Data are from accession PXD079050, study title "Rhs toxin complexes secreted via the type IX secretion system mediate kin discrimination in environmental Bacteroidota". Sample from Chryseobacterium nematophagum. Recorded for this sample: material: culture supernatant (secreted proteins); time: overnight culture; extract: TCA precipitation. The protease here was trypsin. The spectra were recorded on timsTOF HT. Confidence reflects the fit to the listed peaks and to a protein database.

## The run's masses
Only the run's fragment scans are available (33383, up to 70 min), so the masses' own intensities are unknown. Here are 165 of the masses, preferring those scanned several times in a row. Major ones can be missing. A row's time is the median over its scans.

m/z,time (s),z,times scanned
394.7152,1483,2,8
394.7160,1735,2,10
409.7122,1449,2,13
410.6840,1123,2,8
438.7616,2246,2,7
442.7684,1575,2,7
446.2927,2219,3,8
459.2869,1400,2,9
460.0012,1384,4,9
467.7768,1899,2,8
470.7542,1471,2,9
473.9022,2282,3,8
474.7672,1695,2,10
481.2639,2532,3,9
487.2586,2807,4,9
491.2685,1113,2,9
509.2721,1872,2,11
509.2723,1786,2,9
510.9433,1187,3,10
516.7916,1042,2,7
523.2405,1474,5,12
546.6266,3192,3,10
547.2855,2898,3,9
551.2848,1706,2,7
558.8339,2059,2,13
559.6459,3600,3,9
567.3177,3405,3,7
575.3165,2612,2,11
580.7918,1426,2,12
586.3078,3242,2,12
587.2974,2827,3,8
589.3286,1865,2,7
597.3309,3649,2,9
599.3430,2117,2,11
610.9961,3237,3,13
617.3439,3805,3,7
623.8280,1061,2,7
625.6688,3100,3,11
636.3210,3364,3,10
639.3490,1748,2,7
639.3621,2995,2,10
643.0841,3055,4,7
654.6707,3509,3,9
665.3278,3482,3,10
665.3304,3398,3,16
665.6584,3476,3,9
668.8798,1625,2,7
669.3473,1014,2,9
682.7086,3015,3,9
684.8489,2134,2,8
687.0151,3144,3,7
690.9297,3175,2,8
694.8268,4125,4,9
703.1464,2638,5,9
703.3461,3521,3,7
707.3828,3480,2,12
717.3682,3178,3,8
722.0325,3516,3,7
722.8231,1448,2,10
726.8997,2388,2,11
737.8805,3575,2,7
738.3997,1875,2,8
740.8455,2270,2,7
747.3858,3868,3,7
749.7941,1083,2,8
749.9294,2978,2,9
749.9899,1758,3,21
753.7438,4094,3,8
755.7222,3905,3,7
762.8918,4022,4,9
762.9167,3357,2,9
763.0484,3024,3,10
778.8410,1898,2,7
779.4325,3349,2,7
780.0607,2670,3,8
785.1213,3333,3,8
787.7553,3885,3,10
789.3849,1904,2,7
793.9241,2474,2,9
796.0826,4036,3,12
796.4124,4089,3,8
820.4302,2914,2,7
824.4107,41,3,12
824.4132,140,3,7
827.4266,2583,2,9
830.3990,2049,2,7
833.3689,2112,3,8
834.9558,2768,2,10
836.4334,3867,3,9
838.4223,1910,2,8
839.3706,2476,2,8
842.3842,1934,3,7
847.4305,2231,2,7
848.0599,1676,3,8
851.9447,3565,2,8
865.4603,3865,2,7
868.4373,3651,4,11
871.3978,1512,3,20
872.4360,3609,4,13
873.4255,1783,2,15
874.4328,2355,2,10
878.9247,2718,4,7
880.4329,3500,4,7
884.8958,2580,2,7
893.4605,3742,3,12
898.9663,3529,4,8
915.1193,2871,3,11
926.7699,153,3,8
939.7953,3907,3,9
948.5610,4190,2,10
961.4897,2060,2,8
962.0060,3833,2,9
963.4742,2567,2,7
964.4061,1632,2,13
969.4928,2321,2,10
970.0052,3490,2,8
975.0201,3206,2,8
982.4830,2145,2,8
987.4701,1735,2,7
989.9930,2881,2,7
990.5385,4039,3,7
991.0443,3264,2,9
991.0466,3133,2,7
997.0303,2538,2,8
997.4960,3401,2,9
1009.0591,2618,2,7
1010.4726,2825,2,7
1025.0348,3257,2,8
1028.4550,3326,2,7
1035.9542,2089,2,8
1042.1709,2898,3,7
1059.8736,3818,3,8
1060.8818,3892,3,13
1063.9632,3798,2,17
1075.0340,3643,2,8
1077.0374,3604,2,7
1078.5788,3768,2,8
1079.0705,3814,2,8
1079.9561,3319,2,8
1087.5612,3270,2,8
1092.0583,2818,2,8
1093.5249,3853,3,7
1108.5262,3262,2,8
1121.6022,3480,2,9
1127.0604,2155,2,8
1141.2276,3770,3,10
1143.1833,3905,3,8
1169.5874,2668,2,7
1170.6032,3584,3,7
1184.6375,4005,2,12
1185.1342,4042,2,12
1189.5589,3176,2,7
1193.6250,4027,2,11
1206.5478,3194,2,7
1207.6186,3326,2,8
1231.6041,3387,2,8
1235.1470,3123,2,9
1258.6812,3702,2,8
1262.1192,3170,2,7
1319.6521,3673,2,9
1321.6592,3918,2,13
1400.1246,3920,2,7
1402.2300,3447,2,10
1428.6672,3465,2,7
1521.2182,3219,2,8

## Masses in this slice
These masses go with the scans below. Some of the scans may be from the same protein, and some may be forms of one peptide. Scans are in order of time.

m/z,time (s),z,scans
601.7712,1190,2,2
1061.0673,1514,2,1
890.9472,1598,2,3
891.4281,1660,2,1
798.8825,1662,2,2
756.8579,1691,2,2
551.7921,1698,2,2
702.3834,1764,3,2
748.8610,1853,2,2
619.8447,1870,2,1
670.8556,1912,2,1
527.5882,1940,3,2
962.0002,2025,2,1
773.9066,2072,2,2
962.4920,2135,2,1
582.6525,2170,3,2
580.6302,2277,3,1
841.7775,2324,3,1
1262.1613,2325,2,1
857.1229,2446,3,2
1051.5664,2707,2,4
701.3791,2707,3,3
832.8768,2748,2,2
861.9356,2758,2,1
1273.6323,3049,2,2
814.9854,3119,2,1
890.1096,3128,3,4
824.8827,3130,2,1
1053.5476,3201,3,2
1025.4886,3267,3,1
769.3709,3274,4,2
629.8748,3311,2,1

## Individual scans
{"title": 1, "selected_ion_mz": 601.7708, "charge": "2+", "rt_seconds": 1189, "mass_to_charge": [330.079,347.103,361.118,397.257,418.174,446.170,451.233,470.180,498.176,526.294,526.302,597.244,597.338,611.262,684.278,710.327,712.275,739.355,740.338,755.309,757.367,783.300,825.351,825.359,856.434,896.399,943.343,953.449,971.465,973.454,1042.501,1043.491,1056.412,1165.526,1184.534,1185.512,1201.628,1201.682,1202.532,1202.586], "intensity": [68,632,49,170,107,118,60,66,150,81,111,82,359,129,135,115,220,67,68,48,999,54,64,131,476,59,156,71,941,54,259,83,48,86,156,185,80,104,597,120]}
Possible identities:
#1 C[+57.0215]ADVC[+57.0215]AEHLK: 99%
From: Dipeptidase (D1632_11860, A0A3M7L6U5)
Assignments:
y6 757.367
y8 971.465
b3 347.103
precursor 1202.532
y7 856.434
y5 597.338
y9 1042.501
y3 397.257
b8 943.343
internal C[+57.0215]AEH 498.176
b4 446.170
y4 526.302
a4 418.174
y8-H2O 953.449
y6-NH3 740.338
y6-H2O 739.355
internal AEHL 451.233
internal C[+57.0215]AE 361.118

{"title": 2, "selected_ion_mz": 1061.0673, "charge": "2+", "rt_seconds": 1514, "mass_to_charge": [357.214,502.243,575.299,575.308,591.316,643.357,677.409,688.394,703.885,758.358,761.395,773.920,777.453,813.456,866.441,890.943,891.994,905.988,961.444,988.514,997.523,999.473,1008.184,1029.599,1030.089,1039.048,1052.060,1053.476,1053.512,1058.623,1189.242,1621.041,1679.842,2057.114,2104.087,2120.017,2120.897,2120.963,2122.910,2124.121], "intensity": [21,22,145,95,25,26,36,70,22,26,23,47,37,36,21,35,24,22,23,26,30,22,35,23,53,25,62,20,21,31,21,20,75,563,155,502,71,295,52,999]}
Possible identities:
#1 IKVTPHHGGM[+15.9949]PYVLPTETK: 60%
From: Dipeptidase (D1632_11860, A0A3M7L6U5), if the peptide is right
Assignments:
y5 575.308
y15 1679.842
y6 688.394
precursor-H2O²⁺ 1052.060
b14²⁺ 773.920
y16²⁺ 890.943

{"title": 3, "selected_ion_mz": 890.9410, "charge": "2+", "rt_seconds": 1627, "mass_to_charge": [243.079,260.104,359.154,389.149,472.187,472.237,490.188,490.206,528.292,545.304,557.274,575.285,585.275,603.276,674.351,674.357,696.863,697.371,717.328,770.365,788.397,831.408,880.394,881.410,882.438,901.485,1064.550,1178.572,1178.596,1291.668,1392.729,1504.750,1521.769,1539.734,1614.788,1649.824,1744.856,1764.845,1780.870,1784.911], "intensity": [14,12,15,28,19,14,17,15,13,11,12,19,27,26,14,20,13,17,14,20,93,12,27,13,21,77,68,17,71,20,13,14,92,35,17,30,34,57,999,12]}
Possible identities:
#1 MQETLNYINENKQR: 99%
From: Dipeptidase (D1632_11860, A0A3M7L6U5)
Assignments:
precursor 1780.870
y6 788.397
y12 1521.769
y7 901.485
y9 1178.596
y8 1064.550
y13 1649.824
b3 389.149
b5-H2O 585.275
b7 880.394
b5 603.276
precursor-NH3²⁺ 882.438
y10 1291.668
y5 674.357
b4-H2O 472.187
a5 575.285
b4 490.188
y11²⁺+i 697.371
internal QET 359.154
b6 717.328
internal QETL 472.237
b2-NH3 243.079
y12-NH3 1504.750
y4-NH3 528.292
y11²⁺ 696.863
y11 1392.729
b2 260.104

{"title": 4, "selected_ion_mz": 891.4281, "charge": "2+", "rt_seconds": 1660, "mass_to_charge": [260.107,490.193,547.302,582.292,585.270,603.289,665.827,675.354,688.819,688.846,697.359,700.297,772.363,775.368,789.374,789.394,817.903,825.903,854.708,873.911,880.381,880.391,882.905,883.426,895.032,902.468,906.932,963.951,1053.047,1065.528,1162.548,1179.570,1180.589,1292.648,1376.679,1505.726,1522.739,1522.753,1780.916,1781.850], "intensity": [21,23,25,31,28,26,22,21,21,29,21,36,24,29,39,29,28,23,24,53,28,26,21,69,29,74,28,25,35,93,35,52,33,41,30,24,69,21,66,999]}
Compared with scan 3, the neutral mass is about 0.97 Da heavier. The peaks in common include that scan's b2, b4, b5 and b7. Shifted by that mass, divided by the ion's charge: that scan's y7 to 902.468, y8 to 1065.528, y9 to 1179.570, y10 to 1292.648, y11²⁺ to 697.359.
Possible identities:
#1 MQETLNYINENKQ[+0.9840]R: 60%
#2 MQETLNYINEN[+0.9840]KQR: 35%
From: Dipeptidase (D1632_11860, A0A3M7L6U5)
Assignments for the leading candidate:
precursor 1781.850
y8 1065.528
y7 902.468
y9 1179.570
y10 1292.648
b6-NH3 700.297
y9-NH3 1162.548
y11-NH3 1376.679
y11-NH3²⁺ 688.846
y6 789.394
b5-H2O 585.270
b7 880.391
b5 603.289
y6-NH3 772.363
y12-NH3 1505.726
b4 490.193
y13²⁺ 825.903
y5 675.354
y11²⁺ 697.359
y12 1522.753
precursor-NH3²⁺ 882.905
b2 260.107

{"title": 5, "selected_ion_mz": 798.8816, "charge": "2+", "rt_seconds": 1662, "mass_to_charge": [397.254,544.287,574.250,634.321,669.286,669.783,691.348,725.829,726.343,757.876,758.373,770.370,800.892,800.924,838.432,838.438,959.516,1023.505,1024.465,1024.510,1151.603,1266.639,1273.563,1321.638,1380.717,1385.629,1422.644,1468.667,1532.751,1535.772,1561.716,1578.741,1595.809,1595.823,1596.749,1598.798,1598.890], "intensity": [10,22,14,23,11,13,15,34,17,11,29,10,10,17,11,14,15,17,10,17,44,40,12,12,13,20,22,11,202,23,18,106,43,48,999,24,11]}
Possible identities:
#1 GSADDKGQFFM[+15.9949]HLK: 90%
From: Dipeptidase (D1632_11860, A0A3M7L6U5)
Assignments:
precursor 1596.749
y9 1151.603
y10 1266.639
b13²⁺ 725.829
y4 544.287
y8+i 1024.510
y8 1023.505
y8-CH4SO 959.516
b6 574.250
b12²⁺+i 669.783
b12-CH4SO 1273.563
b12²⁺ 669.286
y6 838.432
y3 397.254
y13²⁺ 770.370

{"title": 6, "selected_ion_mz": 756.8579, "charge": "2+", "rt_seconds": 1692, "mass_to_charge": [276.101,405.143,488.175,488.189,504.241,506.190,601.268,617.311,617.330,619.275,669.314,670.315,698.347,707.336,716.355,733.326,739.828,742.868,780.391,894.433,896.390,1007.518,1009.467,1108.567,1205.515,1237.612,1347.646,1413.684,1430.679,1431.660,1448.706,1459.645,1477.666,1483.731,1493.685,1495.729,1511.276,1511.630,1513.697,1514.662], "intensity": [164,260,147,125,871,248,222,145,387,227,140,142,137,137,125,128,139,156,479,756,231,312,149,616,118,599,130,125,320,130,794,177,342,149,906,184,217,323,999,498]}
Possible identities:
#1 M[+15.9949]QETLNYINENK: 99%
From: Dipeptidase (D1632_11860, A0A3M7L6U5)
Assignments:
y4 504.241
y7 894.433
y9 1108.567
y10 1237.612
y6 780.391
y5 617.330
y8 1007.518
b3 405.143
b4 506.190
b7 896.390
b5 619.275
b5-H2O 601.268
b2 276.101
b8 1009.467
b4-H2O 488.175
y11-H2O 1347.646
b6 733.326

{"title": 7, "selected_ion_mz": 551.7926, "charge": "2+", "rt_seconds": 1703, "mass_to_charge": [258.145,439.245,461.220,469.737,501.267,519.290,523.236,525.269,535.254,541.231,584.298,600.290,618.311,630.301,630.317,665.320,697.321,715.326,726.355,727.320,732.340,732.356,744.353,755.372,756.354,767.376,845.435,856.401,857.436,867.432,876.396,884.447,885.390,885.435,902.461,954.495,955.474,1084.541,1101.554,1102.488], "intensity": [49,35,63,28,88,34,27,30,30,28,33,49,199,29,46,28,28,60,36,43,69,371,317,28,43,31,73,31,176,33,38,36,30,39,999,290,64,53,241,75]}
Possible identities:
#1 SIGLNGVEGEK: 90%
From: Dipeptidase (D1632_11860, A0A3M7L6U5)
Assignments:
y9 902.461
y7 732.356
y6 618.311
y8 845.435
y7-NH3 715.326
b3 258.145
y9-NH3 885.435
y9-H2O 884.447
b6-NH3 525.269
Probably mixed in: FPINEPAEGK [z=2] - y5 501.267, y7 744.353, y8 857.436, y9 954.495

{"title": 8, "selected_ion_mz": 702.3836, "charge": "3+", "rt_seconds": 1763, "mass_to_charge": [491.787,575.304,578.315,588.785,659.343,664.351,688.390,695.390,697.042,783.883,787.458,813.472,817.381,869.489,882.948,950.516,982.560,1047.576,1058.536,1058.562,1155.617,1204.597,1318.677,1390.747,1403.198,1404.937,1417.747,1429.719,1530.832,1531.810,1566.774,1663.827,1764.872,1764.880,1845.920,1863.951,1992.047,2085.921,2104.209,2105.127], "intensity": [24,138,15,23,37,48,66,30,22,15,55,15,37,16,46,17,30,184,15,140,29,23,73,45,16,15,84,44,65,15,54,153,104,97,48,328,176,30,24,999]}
Possible identities:
#1 IKVTPHHGGMPYVLPTETK: 99%
From: Dipeptidase (D1632_11860, A0A3M7L6U5)
Assignments:
precursor 2105.127
y17 1863.951
y9 1047.576
y18 1992.047
y15 1663.827
b10 1058.562
y5 575.304
y16 1764.872
b13 1417.747
b12 1318.677
y6 688.390
b14 1530.832
y7 787.458
y14 1566.774
y17-H2O 1845.920
y16²⁺ 882.948
y13 1429.719
b11 1155.617
y8 950.516
b11²⁺ 578.315
b7 813.472
y14²⁺ 783.883

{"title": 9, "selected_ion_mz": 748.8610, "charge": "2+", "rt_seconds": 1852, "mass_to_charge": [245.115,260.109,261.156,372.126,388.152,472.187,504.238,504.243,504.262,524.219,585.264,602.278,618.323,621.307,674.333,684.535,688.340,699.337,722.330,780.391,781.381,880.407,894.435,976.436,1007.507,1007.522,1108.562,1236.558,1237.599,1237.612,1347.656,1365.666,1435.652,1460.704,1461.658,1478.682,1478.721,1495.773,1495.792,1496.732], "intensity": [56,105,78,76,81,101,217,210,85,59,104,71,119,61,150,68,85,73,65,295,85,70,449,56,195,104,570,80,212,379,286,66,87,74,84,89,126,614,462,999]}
Against scan 6, the neutral mass is about 15.99 Da lighter. Recurring here: scan 6's y4, y6, y7, y8, y9 and y10. Moved by the same mass: scan 6's b2 to 260.109.
Possible identities:
#1 MQETLNYINENK: 99%
From: Dipeptidase (D1632_11860, A0A3M7L6U5)
Assignments:
y9 1108.562
y7 894.435
y10 1237.612
y6 780.391
y11-H2O 1347.656
y4 504.243
y11-H2O²⁺ 674.333
b2 260.109
y8 1007.522
b5-H2O 585.264
b4-H2O 472.187
y8²⁺ 504.262
b10 1236.558
y2 261.156
b3-NH3 372.126
y11 1365.666
b8-NH3 976.436

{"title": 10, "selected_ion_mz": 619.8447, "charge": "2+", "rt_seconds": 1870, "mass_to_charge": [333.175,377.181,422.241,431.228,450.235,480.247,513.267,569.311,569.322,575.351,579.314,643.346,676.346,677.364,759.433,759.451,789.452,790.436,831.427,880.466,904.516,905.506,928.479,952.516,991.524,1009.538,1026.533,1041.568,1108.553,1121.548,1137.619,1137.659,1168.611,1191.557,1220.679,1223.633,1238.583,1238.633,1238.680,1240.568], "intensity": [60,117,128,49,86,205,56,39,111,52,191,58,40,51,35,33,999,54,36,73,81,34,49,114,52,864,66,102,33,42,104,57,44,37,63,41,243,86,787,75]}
Possible identities:
#1 TKGYPIVFGEK: 99%
From: Dipeptidase (D1632_11860, A0A3M7L6U5)
Assignments:
y7 789.452
y9 1009.538
precursor 1238.680
y4 480.247
y5 579.314
a4 422.241
y8 952.516
y10²⁺ 569.322
b4 450.235
y3 333.175
b6-NH3 643.346
y9-H2O 991.524
internal GYPI 431.228

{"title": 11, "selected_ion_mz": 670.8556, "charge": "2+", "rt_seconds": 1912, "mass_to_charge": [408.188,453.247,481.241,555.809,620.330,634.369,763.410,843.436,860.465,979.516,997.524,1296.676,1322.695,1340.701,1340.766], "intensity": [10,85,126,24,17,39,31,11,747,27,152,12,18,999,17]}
Possible identities:
#1 TELHPEGAIFAR: 99%
From: Dipeptidase (D1632_11860, A0A3M7L6U5)
Assignments:
precursor 1340.701
y8 860.465
y9 997.524
b4 481.241
a4 453.247
y6 634.369
y7 763.410
y9-H2O 979.516
y10²⁺ 555.809
y11²⁺ 620.330
y8-NH3 843.436

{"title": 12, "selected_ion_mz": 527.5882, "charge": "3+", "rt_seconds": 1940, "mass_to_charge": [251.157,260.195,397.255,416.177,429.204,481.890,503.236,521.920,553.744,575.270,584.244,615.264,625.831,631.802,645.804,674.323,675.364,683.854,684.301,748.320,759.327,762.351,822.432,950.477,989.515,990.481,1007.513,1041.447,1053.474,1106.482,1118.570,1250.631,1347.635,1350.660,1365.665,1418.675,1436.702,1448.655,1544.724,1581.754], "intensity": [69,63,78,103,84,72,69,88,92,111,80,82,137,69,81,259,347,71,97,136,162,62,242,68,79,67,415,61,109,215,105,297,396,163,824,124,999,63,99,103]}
Against scan 5, the neutral mass is about 16.01 Da lighter. The peaks in common include scan 5's y3. Shifted by that mass: scan 5's y6 to 822.432, y8 to 1007.513, y10 to 1250.631.
Possible identities:
#1 GSADDKGQFFMHLK: 99%
From: Dipeptidase (D1632_11860, A0A3M7L6U5)
Assignments:
y12 1436.702
y11 1365.665
y8 1007.513
y11-H2O 1347.635
y5 675.364
y10 1250.631
y11-H2O²⁺ 674.323
y6 822.432
b8 759.327
y10²⁺ 625.831
y12-H2O 1418.675
b10 1053.474
y9-NH3 1118.570
internal FMH 416.177
precursor-NH3³⁺ 521.920
b11-NH3²⁺ 584.244
y3 397.255
y7 950.477
y8-NH3 990.481
y2 260.195

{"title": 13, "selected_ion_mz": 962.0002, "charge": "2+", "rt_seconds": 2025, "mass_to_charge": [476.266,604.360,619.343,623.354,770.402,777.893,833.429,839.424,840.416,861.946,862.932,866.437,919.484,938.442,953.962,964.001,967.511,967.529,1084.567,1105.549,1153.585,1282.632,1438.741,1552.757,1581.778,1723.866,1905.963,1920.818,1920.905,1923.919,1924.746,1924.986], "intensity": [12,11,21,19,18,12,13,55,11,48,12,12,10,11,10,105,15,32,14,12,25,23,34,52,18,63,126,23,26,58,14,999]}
Possible identities:
#1 SIGLNGVEGEKGYTTLER: 99%
From: Dipeptidase (D1632_11860, A0A3M7L6U5)
Assignments:
y7 839.424
y14 1552.757
y16²⁺ 861.946
y13 1438.741
y8 967.529
y10 1153.585
y11 1282.632
y5 619.343
b7-H2O 623.354
b8 770.402
b11 1084.567
y15²⁺ 833.429
b17-NH3²⁺ 866.437
b10-H2O 938.442
Probably mixed in: TEIFISESNGGADKPGFR [z=2] - y4 476.266, y5 604.360, y11 1105.549, y15 1581.778

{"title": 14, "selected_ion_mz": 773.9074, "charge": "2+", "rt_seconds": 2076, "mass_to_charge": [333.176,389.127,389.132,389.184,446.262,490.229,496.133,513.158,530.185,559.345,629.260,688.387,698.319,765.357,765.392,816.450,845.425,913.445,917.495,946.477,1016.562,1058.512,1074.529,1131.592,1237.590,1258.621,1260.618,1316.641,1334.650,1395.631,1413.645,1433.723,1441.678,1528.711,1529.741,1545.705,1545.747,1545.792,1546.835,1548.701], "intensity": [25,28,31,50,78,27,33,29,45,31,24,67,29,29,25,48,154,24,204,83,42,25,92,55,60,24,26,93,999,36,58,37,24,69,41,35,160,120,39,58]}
Possible identities:
#1 LVPYQTPEEITEK: 99%
From: Dipeptidase (D1632_11860, A0A3M7L6U5)
Assignments:
y11 1334.650
y7 845.425
y11-H2O 1316.641
y9 1074.529
y8 946.477
y10 1237.590
internal PYQ 389.184
y12 1433.723
internal PYQT 490.229
precursor-NH3²⁺ 765.392
Probably mixed in: NGNEDVTQEIIDAK [z=2] - y3 333.176, y4 446.262, b5 530.185, y5 559.345, y6 688.387, y7 816.450, y8 917.495, y9 1016.562, y10 1131.592

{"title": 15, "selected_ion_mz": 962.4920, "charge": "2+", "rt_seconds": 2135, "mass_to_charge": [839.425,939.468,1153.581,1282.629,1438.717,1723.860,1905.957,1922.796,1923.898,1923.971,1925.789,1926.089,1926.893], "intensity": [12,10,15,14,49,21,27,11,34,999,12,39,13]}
Compared with scan 13, the neutral mass is about 0.98 Da heavier. Shared peaks include scan 13's y7, y10, y11 and y13.
Possible identities:
#1 SIGLN[+0.9840]GVEGEKGYTTLER: 85%
From: Dipeptidase (D1632_11860, A0A3M7L6U5)
Assignments:
precursor 1923.971
y13 1438.717
y16 1723.860
y10 1153.581
y11 1282.629
y7 839.425

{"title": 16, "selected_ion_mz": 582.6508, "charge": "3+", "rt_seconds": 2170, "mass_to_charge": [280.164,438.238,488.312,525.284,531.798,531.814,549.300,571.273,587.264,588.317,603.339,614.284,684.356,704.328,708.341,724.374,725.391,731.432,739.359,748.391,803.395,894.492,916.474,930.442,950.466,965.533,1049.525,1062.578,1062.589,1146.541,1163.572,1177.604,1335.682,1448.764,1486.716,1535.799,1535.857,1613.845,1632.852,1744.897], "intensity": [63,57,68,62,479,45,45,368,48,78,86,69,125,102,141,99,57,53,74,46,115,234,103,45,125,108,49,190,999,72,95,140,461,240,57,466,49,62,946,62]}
Possible identities:
#1 IPSISADPAYKDEVLK: 99%
From: Dipeptidase (D1632_11860, A0A3M7L6U5)
Assignments:
y15 1632.852
y9²⁺ 531.798
y14 1535.799
y12 1335.682
internal PSISAD 571.273
y13 1448.764
y7 894.492
y9 1062.578
y10 1177.604
b7 684.356
y8 965.533
internal PAYKDE 704.328
y5 603.339
y4 488.312
b3-H2O 280.164
y6 731.432

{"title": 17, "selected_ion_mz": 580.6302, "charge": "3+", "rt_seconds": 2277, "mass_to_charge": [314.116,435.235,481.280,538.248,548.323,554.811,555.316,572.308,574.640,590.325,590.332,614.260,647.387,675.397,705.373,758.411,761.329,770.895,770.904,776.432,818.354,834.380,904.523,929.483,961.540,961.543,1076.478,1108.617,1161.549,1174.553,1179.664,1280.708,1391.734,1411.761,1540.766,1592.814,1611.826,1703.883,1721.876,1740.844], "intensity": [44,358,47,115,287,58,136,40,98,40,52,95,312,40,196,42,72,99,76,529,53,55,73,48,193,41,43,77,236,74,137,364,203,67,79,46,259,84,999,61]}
Possible identities:
#1 QAMETAFGKEVLPYR: 99%
From: Dipeptidase (D1632_11860, A0A3M7L6U5)
Assignments:
y6 776.432
y11 1280.708
y3 435.235
y5 647.387
y4 548.323
y14 1611.826
y12-H2O 1391.734
y12²⁺ 705.373
y10 1179.664
b10-H2O²⁺ 538.248
y13²⁺ 770.895
b6-H2O 614.260
y13 1540.766
y9 1108.617
b11-H2O 1174.553
y7 904.523
b7-H2O 761.329
y9²⁺ 554.811
b8-H2O 818.354
y10²⁺ 590.332
y8²⁺ 481.280
b3-NH3 314.116
b10-NH3 1076.478
y6-H2O 758.411
y8 961.543

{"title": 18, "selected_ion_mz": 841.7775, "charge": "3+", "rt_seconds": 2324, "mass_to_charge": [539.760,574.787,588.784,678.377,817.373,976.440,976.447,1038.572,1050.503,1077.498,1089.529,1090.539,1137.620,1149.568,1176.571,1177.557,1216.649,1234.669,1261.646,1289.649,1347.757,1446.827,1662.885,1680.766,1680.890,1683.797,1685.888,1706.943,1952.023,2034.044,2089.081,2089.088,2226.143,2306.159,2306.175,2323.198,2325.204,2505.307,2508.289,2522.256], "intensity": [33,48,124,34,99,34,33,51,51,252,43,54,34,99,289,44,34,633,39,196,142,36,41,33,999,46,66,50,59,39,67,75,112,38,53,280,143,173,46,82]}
Possible identities:
#1 VTPHHGGMPYVLPTETKEFLAAK: 99%
From: Dipeptidase (D1632_11860, A0A3M7L6U5)
Assignments:
y11 1234.669
b11 1176.571
y21 2323.198
b10 1077.498
b12 1289.649
y12 1347.757
b11²⁺ 588.784
y20 2226.143
b8 817.373
y19 2089.081
y18 1952.023
y15 1706.943
a12 1261.646
b21 2306.159
y13 1446.827
y11-H2O 1216.649
y10 1137.620
y6 678.377

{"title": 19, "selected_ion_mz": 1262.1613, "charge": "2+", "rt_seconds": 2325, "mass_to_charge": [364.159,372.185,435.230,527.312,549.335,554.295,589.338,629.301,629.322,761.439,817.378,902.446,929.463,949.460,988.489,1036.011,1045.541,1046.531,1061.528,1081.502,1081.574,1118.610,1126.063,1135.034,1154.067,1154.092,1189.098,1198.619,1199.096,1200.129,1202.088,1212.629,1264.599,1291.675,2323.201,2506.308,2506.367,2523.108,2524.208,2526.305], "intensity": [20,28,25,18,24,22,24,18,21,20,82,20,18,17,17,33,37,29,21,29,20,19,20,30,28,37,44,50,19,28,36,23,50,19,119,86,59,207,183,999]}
Possible identities:
#1 VTPHHGGMPYVLPTETKEFLAAK: 90%
From: Dipeptidase (D1632_11860, A0A3M7L6U5)
Assignments:
y21 2323.201
b8 817.378
b22²⁺ 1189.098
b4 435.230
y5 549.335
y22²⁺ 1212.629
b6 629.322
b19²⁺ 1061.528

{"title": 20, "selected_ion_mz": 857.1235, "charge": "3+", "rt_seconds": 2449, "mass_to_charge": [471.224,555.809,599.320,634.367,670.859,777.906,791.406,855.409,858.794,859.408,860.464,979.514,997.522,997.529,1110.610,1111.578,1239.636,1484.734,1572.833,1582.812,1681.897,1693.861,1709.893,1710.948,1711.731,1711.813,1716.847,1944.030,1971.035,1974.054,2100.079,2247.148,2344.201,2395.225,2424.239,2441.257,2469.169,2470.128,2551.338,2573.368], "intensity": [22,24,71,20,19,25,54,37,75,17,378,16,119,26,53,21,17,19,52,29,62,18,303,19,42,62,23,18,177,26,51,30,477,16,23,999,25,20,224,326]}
Compared with scan 11, the neutral mass is about 1228.65 Da heavier. Shared peaks include that scan's y6, y8, y9 and y10²⁺. Shifted by that mass: scan 11's b4 to 1709.893 (b14 here).
Possible identities:
#1 KPPFEPYIEKTELHPEGAIFAR: 99%
From: Dipeptidase (D1632_11860, A0A3M7L6U5)
Assignments:
y21 2441.257
y20 2344.201
y8 860.464
b14 1709.893
y17 1971.035
y9 997.522
b5 599.320
a14 1681.897
y10 1110.610
b13 1572.833
y18 2100.079
y19 2247.148
y10²⁺ 555.809
y21-NH3 2424.239
internal PPFE 471.224
y6 634.367
y12²⁺ 670.859
y9-H2O 979.514
b21 2395.225

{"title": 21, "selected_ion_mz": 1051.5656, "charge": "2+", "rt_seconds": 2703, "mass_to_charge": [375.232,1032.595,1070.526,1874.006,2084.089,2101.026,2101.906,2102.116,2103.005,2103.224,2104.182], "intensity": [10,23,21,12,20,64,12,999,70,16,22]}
Possible identities:
#1 DLHSGLYGGAVPNPIHVLSR: 60%
From: Dipeptidase (D1632_11860, A0A3M7L6U5), if the peptide is right
Assignments:
precursor 2102.116
y9 1032.595
b11 1070.526
y18 1874.006
y3 375.232

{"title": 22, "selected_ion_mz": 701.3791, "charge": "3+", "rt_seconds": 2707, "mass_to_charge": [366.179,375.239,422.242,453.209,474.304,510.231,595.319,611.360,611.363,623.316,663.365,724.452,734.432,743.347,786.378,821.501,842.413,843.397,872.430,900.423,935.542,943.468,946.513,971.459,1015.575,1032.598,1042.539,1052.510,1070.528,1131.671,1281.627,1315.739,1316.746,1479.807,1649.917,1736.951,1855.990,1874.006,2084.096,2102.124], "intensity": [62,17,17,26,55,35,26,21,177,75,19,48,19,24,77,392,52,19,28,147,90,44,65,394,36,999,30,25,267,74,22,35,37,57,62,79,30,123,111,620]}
Possible identities:
#1 DLHSGLYGGAVPNPIHVLSR: 99%
From: Dipeptidase (D1632_11860, A0A3M7L6U5)
Assignments:
y9 1032.598
precursor 2102.124
b10 971.459
y7 821.501
b11 1070.528
y5 611.363
b9 900.423
y18 1874.006
y8 935.542
y17 1736.951
b7 786.378
b6 623.316
y10 1131.671
y16 1649.917
b3 366.179
y14 1479.807
y4 474.304
y6 724.452
a10 943.468
y13 1316.746
y9-NH3 1015.575
b5 510.231
a11 1042.539
y18-H2O 1855.990
a9 872.430
b4 453.209
a6 595.319
b11-H2O 1052.510
b13 1281.627
b8 843.397
internal PNPI 422.242
y3 375.239

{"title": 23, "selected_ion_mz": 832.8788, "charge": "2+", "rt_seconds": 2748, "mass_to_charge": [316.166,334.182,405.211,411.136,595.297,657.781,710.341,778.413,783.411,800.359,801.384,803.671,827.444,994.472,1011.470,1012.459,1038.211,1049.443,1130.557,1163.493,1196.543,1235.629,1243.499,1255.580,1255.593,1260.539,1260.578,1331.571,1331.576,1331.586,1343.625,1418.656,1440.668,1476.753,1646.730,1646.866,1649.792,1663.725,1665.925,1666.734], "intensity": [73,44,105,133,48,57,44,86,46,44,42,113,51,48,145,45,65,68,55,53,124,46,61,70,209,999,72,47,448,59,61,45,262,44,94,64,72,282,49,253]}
Possible identities:
#1 FSVAPNDFQSM[+15.9949]MFK: 50%
#2 FSVAPNDFQSMM[+15.9949]FK: 40%
From: T9SS C-terminal target domain-containing protein (D1632_17430, A0A3M7L5T4)
Assignments for the leading candidate:
y10 1260.539
y11 1331.576
y10-CH4SO 1196.543
b4 405.211
b3-H2O 316.166
y8 1049.443
y10-NH3 1243.499
y11-NH3²⁺ 657.781
y9 1163.493
b3 334.182

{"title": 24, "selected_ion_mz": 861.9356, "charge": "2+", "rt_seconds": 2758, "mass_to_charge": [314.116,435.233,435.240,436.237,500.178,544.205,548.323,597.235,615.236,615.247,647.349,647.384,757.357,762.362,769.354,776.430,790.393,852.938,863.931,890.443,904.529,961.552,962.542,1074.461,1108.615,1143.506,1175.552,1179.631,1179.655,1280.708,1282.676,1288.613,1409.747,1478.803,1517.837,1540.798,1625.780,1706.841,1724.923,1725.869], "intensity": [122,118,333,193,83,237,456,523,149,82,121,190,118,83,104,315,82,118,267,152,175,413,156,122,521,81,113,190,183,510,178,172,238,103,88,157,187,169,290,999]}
Against scan 17, the neutral mass is about 17.01 Da lighter. The peaks in common include scan 17's y5, y6, y7, y8, y9, y10, y11 and y13.
Possible identities:
#1 [-17.0265]-QAMETAFGKEVLPYR: 99%
From: Dipeptidase (D1632_11860, A0A3M7L6U5)
Assignments:
b6-H2O 597.235
y9 1108.615
y11 1280.708
y4 548.323
y8 961.552
y6 776.430
y12 1409.747
b5 544.205
y5 647.384
y10 1179.655
y7 904.529
b12 1288.613
y13 1540.798
b3 314.116
y3 435.233
precursor-H2O²⁺ 852.938
b11 1175.552
b6 615.247

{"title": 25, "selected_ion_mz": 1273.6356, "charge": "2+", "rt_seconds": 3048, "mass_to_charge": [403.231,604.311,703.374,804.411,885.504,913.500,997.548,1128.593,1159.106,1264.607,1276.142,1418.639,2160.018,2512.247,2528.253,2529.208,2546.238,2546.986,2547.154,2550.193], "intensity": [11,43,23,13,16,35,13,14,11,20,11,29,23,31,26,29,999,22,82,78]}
Possible identities:
#1 LSSVLEGNLTNPSDWETVSNVER: 90%
From: T9SS C-terminal target domain-containing protein (D1632_17430, A0A3M7L5T4)
Assignments:
precursor 2546.238
y5 604.311
b9 913.500
y12 1418.639
y6 703.374
y19 2160.018
precursor-H2O²⁺ 1264.607
a9 885.504
b11 1128.593
y7 804.411
y3 403.231

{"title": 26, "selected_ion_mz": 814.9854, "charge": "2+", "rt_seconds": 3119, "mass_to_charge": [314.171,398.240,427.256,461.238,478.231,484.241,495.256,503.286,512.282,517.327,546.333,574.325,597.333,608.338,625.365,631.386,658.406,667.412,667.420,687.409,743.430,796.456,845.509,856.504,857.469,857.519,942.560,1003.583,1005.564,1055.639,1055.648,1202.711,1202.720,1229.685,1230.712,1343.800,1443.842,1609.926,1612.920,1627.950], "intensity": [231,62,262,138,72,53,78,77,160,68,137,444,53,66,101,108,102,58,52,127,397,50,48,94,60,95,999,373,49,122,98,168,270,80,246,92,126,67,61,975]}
Possible identities:
#1 AIEIFLPTLGGKLEK: 99%
From: T9SS C-terminal target domain-containing protein (D1632_17430, A0A3M7L5T4)
Assignments:
y9 942.560
b5 574.325
b4 427.256
b3 314.171
y11 1202.711
a5 546.333
b6 687.409
y6 631.386
y12²⁺ 658.406
y10 1055.648
internal IEIF 503.286
y4 517.327
y8 845.509

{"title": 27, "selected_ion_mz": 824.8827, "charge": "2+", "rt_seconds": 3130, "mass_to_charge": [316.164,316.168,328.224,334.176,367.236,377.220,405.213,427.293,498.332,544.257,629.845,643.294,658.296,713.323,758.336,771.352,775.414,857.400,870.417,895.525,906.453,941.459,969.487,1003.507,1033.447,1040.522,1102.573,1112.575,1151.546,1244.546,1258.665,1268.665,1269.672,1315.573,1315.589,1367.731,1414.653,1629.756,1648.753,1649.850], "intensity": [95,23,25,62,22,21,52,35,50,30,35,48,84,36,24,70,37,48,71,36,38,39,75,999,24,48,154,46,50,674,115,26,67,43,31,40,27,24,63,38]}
Possible identities:
#1 FSVAPNDFQSMMFK: 90%
From: T9SS C-terminal target domain-containing protein (D1632_17430, A0A3M7L5T4)
Assignments:
y10 1244.546
b3-H2O 316.164
y11²⁺ 658.296
y6 771.352
precursor 1648.753
b3 334.176
b4 405.213
y5 643.294
b7-H2O 713.323
y11 1315.589
y12 1414.653
y8 1033.447
a4 377.220
Probably mixed in: TLIVAPQTAGC[+57.0215]VGVVPMQC[+57.0215]LQVK [z=3] - b3 328.224, b4 427.293, b5 498.332, y6 775.414, b9 895.525, y7 906.453, y8 1003.507, y9 1102.573, b11 1112.575, y11 1258.665, b13 1268.665, b14 1367.731

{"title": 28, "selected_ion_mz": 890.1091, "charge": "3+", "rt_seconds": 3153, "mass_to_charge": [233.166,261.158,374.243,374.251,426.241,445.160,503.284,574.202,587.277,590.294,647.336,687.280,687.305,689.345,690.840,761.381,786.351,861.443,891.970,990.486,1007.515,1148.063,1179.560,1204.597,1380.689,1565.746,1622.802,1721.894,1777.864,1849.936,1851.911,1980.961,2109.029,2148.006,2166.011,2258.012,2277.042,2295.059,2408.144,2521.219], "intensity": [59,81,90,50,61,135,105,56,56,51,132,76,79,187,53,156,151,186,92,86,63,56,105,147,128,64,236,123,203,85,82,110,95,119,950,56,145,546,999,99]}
Possible identities:
#1 FILEGEEEVGSVSLGDFVNENKEK: 99%
From: Dipeptidase (D1632_11860, A0A3M7L6U5)
Assignments:
y22 2408.144
y20 2166.011
y21 2295.059
y15 1622.802
b6 689.345
y16²⁺ 861.443
y6 761.381
y22²⁺ 1204.597
y21-H2O 2277.042
y5 647.336
y16 1721.894
y20-H2O 2148.006
y10 1179.560
b4 503.284
y23 2521.219
y19 2109.029
b3 374.243
y18²⁺ 990.486
b2 261.158
y8 1007.515
a2 233.166
y10²⁺ 590.294

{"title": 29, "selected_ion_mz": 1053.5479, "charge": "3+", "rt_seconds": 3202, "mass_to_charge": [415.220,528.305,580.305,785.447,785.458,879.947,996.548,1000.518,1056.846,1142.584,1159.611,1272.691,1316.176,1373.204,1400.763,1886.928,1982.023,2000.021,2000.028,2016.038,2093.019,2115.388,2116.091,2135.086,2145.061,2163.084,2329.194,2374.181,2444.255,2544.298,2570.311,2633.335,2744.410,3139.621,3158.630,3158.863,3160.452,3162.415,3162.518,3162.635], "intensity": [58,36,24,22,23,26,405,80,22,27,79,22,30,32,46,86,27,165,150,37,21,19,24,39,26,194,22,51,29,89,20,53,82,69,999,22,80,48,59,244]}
Possible identities:
#1 ISDVLSTNDVVGSKDEVQLYPNPVSDVLR: 90%
From: T9SS C-terminal target domain-containing protein (D1632_17430, A0A3M7L5T4)
Assignments:
precursor 3158.630
y9 996.548
b20 2163.084
b19 2000.021
y23 2544.298
b18 1886.928
y25 2744.410
b19²⁺ 1000.518
y10 1159.611
b4 415.220
b22 2374.181
y12 1400.763
a20 2135.086
y18 2016.038
b5 528.305
y24²⁺ 1316.176
b19-H2O 1982.023
y10-NH3 1142.584
b20-H2O 2145.061
b17²⁺ 879.947
y10²⁺ 580.305
y7 785.447
y11 1272.691
y21 2329.194
b24 2570.311

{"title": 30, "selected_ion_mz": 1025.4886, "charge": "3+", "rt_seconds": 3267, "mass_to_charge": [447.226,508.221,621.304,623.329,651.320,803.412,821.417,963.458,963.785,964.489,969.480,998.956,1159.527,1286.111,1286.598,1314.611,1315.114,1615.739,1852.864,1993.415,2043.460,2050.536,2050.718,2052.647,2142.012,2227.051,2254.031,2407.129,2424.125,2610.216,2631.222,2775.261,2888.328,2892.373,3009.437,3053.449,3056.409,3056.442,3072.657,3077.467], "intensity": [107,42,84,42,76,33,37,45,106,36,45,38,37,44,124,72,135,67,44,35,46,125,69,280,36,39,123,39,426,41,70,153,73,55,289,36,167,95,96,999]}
Possible identities:
#1 SVLM[+15.9949]GFGLDSDAIHSPNEHYGLFNFYK: 90%
From: Dipeptidase (D1632_11860, A0A3M7L6U5)
Assignments:
y21 2424.125
y24 2775.261
y23²⁺+i 1315.114
y19 2254.031
b4 447.226
b6 651.320
y25 2888.328
y23²⁺ 1314.611
y13 1615.739
y22²⁺ 1286.111
y23-H2O 2610.216
y21-NH3 2407.129
b8 821.417
b8-H2O 803.412

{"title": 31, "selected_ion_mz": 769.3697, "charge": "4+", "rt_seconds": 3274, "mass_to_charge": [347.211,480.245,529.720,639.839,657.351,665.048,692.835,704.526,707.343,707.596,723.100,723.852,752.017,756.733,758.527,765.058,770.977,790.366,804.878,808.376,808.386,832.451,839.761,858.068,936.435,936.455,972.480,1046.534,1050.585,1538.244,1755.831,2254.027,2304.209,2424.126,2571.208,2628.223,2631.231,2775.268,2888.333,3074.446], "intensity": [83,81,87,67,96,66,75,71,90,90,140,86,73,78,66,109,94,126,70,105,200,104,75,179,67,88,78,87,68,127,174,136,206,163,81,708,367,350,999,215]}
Same neutral mass as scan 30, at another charge and at about the same time. Shared peaks include that scan's y19, y21, y24 and y25.
Possible identities:
#1 SVLM[+15.9949]GFGLDSDAIHSPNEHYGLFNFYK: 90%
From: Dipeptidase (D1632_11860, A0A3M7L6U5)
Assignments:
y25 2888.333
y23 2628.223
y24 2775.268
precursor 3074.446
y21 2424.126
y19 2254.027
y13²⁺ 808.376
y11-H2O²⁺ 707.343
b9 936.455
y22 2571.208
y19³⁺ 752.017

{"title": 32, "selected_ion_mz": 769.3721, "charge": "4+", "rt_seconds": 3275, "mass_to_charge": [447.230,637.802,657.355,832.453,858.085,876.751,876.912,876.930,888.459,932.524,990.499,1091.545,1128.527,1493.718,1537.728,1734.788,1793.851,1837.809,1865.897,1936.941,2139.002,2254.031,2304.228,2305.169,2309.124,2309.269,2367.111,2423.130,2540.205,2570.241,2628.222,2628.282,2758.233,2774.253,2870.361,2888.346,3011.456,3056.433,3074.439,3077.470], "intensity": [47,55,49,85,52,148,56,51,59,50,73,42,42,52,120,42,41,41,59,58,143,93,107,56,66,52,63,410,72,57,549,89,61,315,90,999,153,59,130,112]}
Same precursor as scan 31 and at about the same time. The peaks in common include scan 31's y19, y23 and y25.
Possible identities:
#1 SVLM[+15.9949]GFGLDSDAIHSPNEHYGLFNFYK: 90%
From: Dipeptidase (D1632_11860, A0A3M7L6U5)
Assignments:
y25 2888.346
y23 2628.222
y23³⁺ 876.751
y18 2139.002
precursor 3074.439
precursor²⁺ 1537.728
y19 2254.031
y20 2367.111
y24-NH3 2758.233
y7 888.459
y15 1865.897
y16 1936.941
y14²⁺ 876.912
b4 447.230

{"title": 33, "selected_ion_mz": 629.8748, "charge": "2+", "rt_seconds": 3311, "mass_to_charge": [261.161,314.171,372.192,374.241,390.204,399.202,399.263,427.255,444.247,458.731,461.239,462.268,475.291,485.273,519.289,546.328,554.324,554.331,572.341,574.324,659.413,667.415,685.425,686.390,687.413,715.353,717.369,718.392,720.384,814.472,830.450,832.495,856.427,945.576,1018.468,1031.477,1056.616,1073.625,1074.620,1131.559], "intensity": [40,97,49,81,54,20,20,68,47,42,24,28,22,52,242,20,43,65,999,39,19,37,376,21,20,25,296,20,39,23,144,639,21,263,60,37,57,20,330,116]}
Relative to scan 26, the neutral mass is about 370.22 Da lighter. Recurring here: scan 26's b3, b4, b5 and b6. Moved by the same mass: that scan's y8 to 475.291 (y5 here), y9 to 572.341 (y6 here), y10 to 685.425 (y7 here), y11 to 832.495 (y8 here).
Possible identities:
#1 AIEIFLPTLGGK: 99%
From: T9SS C-terminal target domain-containing protein (D1632_17430, A0A3M7L5T4)
Assignments:
y6 572.341
y8 832.495
y7 685.425
y10 1074.620
y9 945.576
b3 314.171
y4 374.241
b4 427.255
y6-H2O 554.331
y10-H2O 1056.616
internal EIF 390.204
internal EIF-H2O 372.192
internal IF 261.161
b5 574.324
y7-H2O 667.415
y5 475.291
b6 687.413
a5 546.328
a4 399.263
a6 659.413

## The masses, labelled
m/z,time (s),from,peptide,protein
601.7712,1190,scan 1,C[+57.0215]ADVC[+57.0215]AEHLK,Dipeptidase (A0A3M7L6U5)
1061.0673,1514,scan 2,IKVTPHHGGM[+15.9949]PYVLPTETK (uncertain),"Dipeptidase (A0A3M7L6U5), if the peptide is right"
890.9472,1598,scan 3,MQETLNYINENKQR,Dipeptidase (A0A3M7L6U5)
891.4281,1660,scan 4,MQETLNYINENKQ[+0.9840]R (site uncertain),Dipeptidase (A0A3M7L6U5)
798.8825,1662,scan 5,GSADDKGQFFM[+15.9949]HLK,Dipeptidase (A0A3M7L6U5)
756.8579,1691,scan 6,M[+15.9949]QETLNYINENK,Dipeptidase (A0A3M7L6U5)
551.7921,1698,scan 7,SIGLNGVEGEK,Dipeptidase (A0A3M7L6U5)
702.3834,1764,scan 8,IKVTPHHGGMPYVLPTETK,Dipeptidase (A0A3M7L6U5)
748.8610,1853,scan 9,MQETLNYINENK,Dipeptidase (A0A3M7L6U5)
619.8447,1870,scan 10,TKGYPIVFGEK,Dipeptidase (A0A3M7L6U5)
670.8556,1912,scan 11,TELHPEGAIFAR,Dipeptidase (A0A3M7L6U5)
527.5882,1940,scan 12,GSADDKGQFFMHLK,Dipeptidase (A0A3M7L6U5)
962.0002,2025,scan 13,SIGLNGVEGEKGYTTLER,Dipeptidase (A0A3M7L6U5)
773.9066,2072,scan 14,LVPYQTPEEITEK,Dipeptidase (A0A3M7L6U5)
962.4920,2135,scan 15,SIGLN[+0.9840]GVEGEKGYTTLER,Dipeptidase (A0A3M7L6U5)
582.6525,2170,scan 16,IPSISADPAYKDEVLK,Dipeptidase (A0A3M7L6U5)
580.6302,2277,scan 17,QAMETAFGKEVLPYR,Dipeptidase (A0A3M7L6U5)
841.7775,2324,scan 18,VTPHHGGMPYVLPTETKEFLAAK,Dipeptidase (A0A3M7L6U5)
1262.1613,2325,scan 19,VTPHHGGMPYVLPTETKEFLAAK,Dipeptidase (A0A3M7L6U5)
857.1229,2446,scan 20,KPPFEPYIEKTELHPEGAIFAR,Dipeptidase (A0A3M7L6U5)
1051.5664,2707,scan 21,DLHSGLYGGAVPNPIHVLSR (uncertain),"Dipeptidase (A0A3M7L6U5), if the peptide is right"
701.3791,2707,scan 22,DLHSGLYGGAVPNPIHVLSR,Dipeptidase (A0A3M7L6U5)
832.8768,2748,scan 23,FSVAPNDFQSM[+15.9949]MFK (site uncertain),T9SS C-terminal target domain-containing protein (A0A3M7L5T4)
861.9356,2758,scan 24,[-17.0265]-QAMETAFGKEVLPYR,Dipeptidase (A0A3M7L6U5)
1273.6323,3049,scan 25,LSSVLEGNLTNPSDWETVSNVER,T9SS C-terminal target domain-containing protein (A0A3M7L5T4)
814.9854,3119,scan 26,AIEIFLPTLGGKLEK,T9SS C-terminal target domain-containing protein (A0A3M7L5T4)
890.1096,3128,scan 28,FILEGEEEVGSVSLGDFVNENKEK,Dipeptidase (A0A3M7L6U5)
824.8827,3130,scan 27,FSVAPNDFQSMMFK,T9SS C-terminal target domain-containing protein (A0A3M7L5T4)
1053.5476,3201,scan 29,ISDVLSTNDVVGSKDEVQLYPNPVSDVLR,T9SS C-terminal target domain-containing protein (A0A3M7L5T4)
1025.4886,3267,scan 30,SVLM[+15.9949]GFGLDSDAIHSPNEHYGLFNFYK,Dipeptidase (A0A3M7L6U5)
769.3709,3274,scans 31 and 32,SVLM[+15.9949]GFGLDSDAIHSPNEHYGLFNFYK,Dipeptidase (A0A3M7L6U5)
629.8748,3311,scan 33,AIEIFLPTLGGK,T9SS C-terminal target domain-containing protein (A0A3M7L5T4)

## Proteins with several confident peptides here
- Scans 1, 3, 4, 5, 6, 7, 8, 9, 10, 11, 12, 13, 14, 15, 16, 17, 18, 19, 20, 22, 24, 28, 30, 31 and 32: 17 peptides of Dipeptidase (D1632_11860, A0A3M7L6U5). These scans cover residues 1-14, 25-50, 62-72, 100-135, 152-175, 216-235, 280-297, 334-346, 361-400 and 419-445 of its 459 residues. Scans 2 and 21 may belong here too.
- Scans 23, 25, 26, 27, 29 and 33: 5 peptides of T9SS C-terminal target domain-containing protein (D1632_17430, A0A3M7L5T4). These scans cover residues 63-77, 113-126, 491-513 and 881-909 of its 968 residues.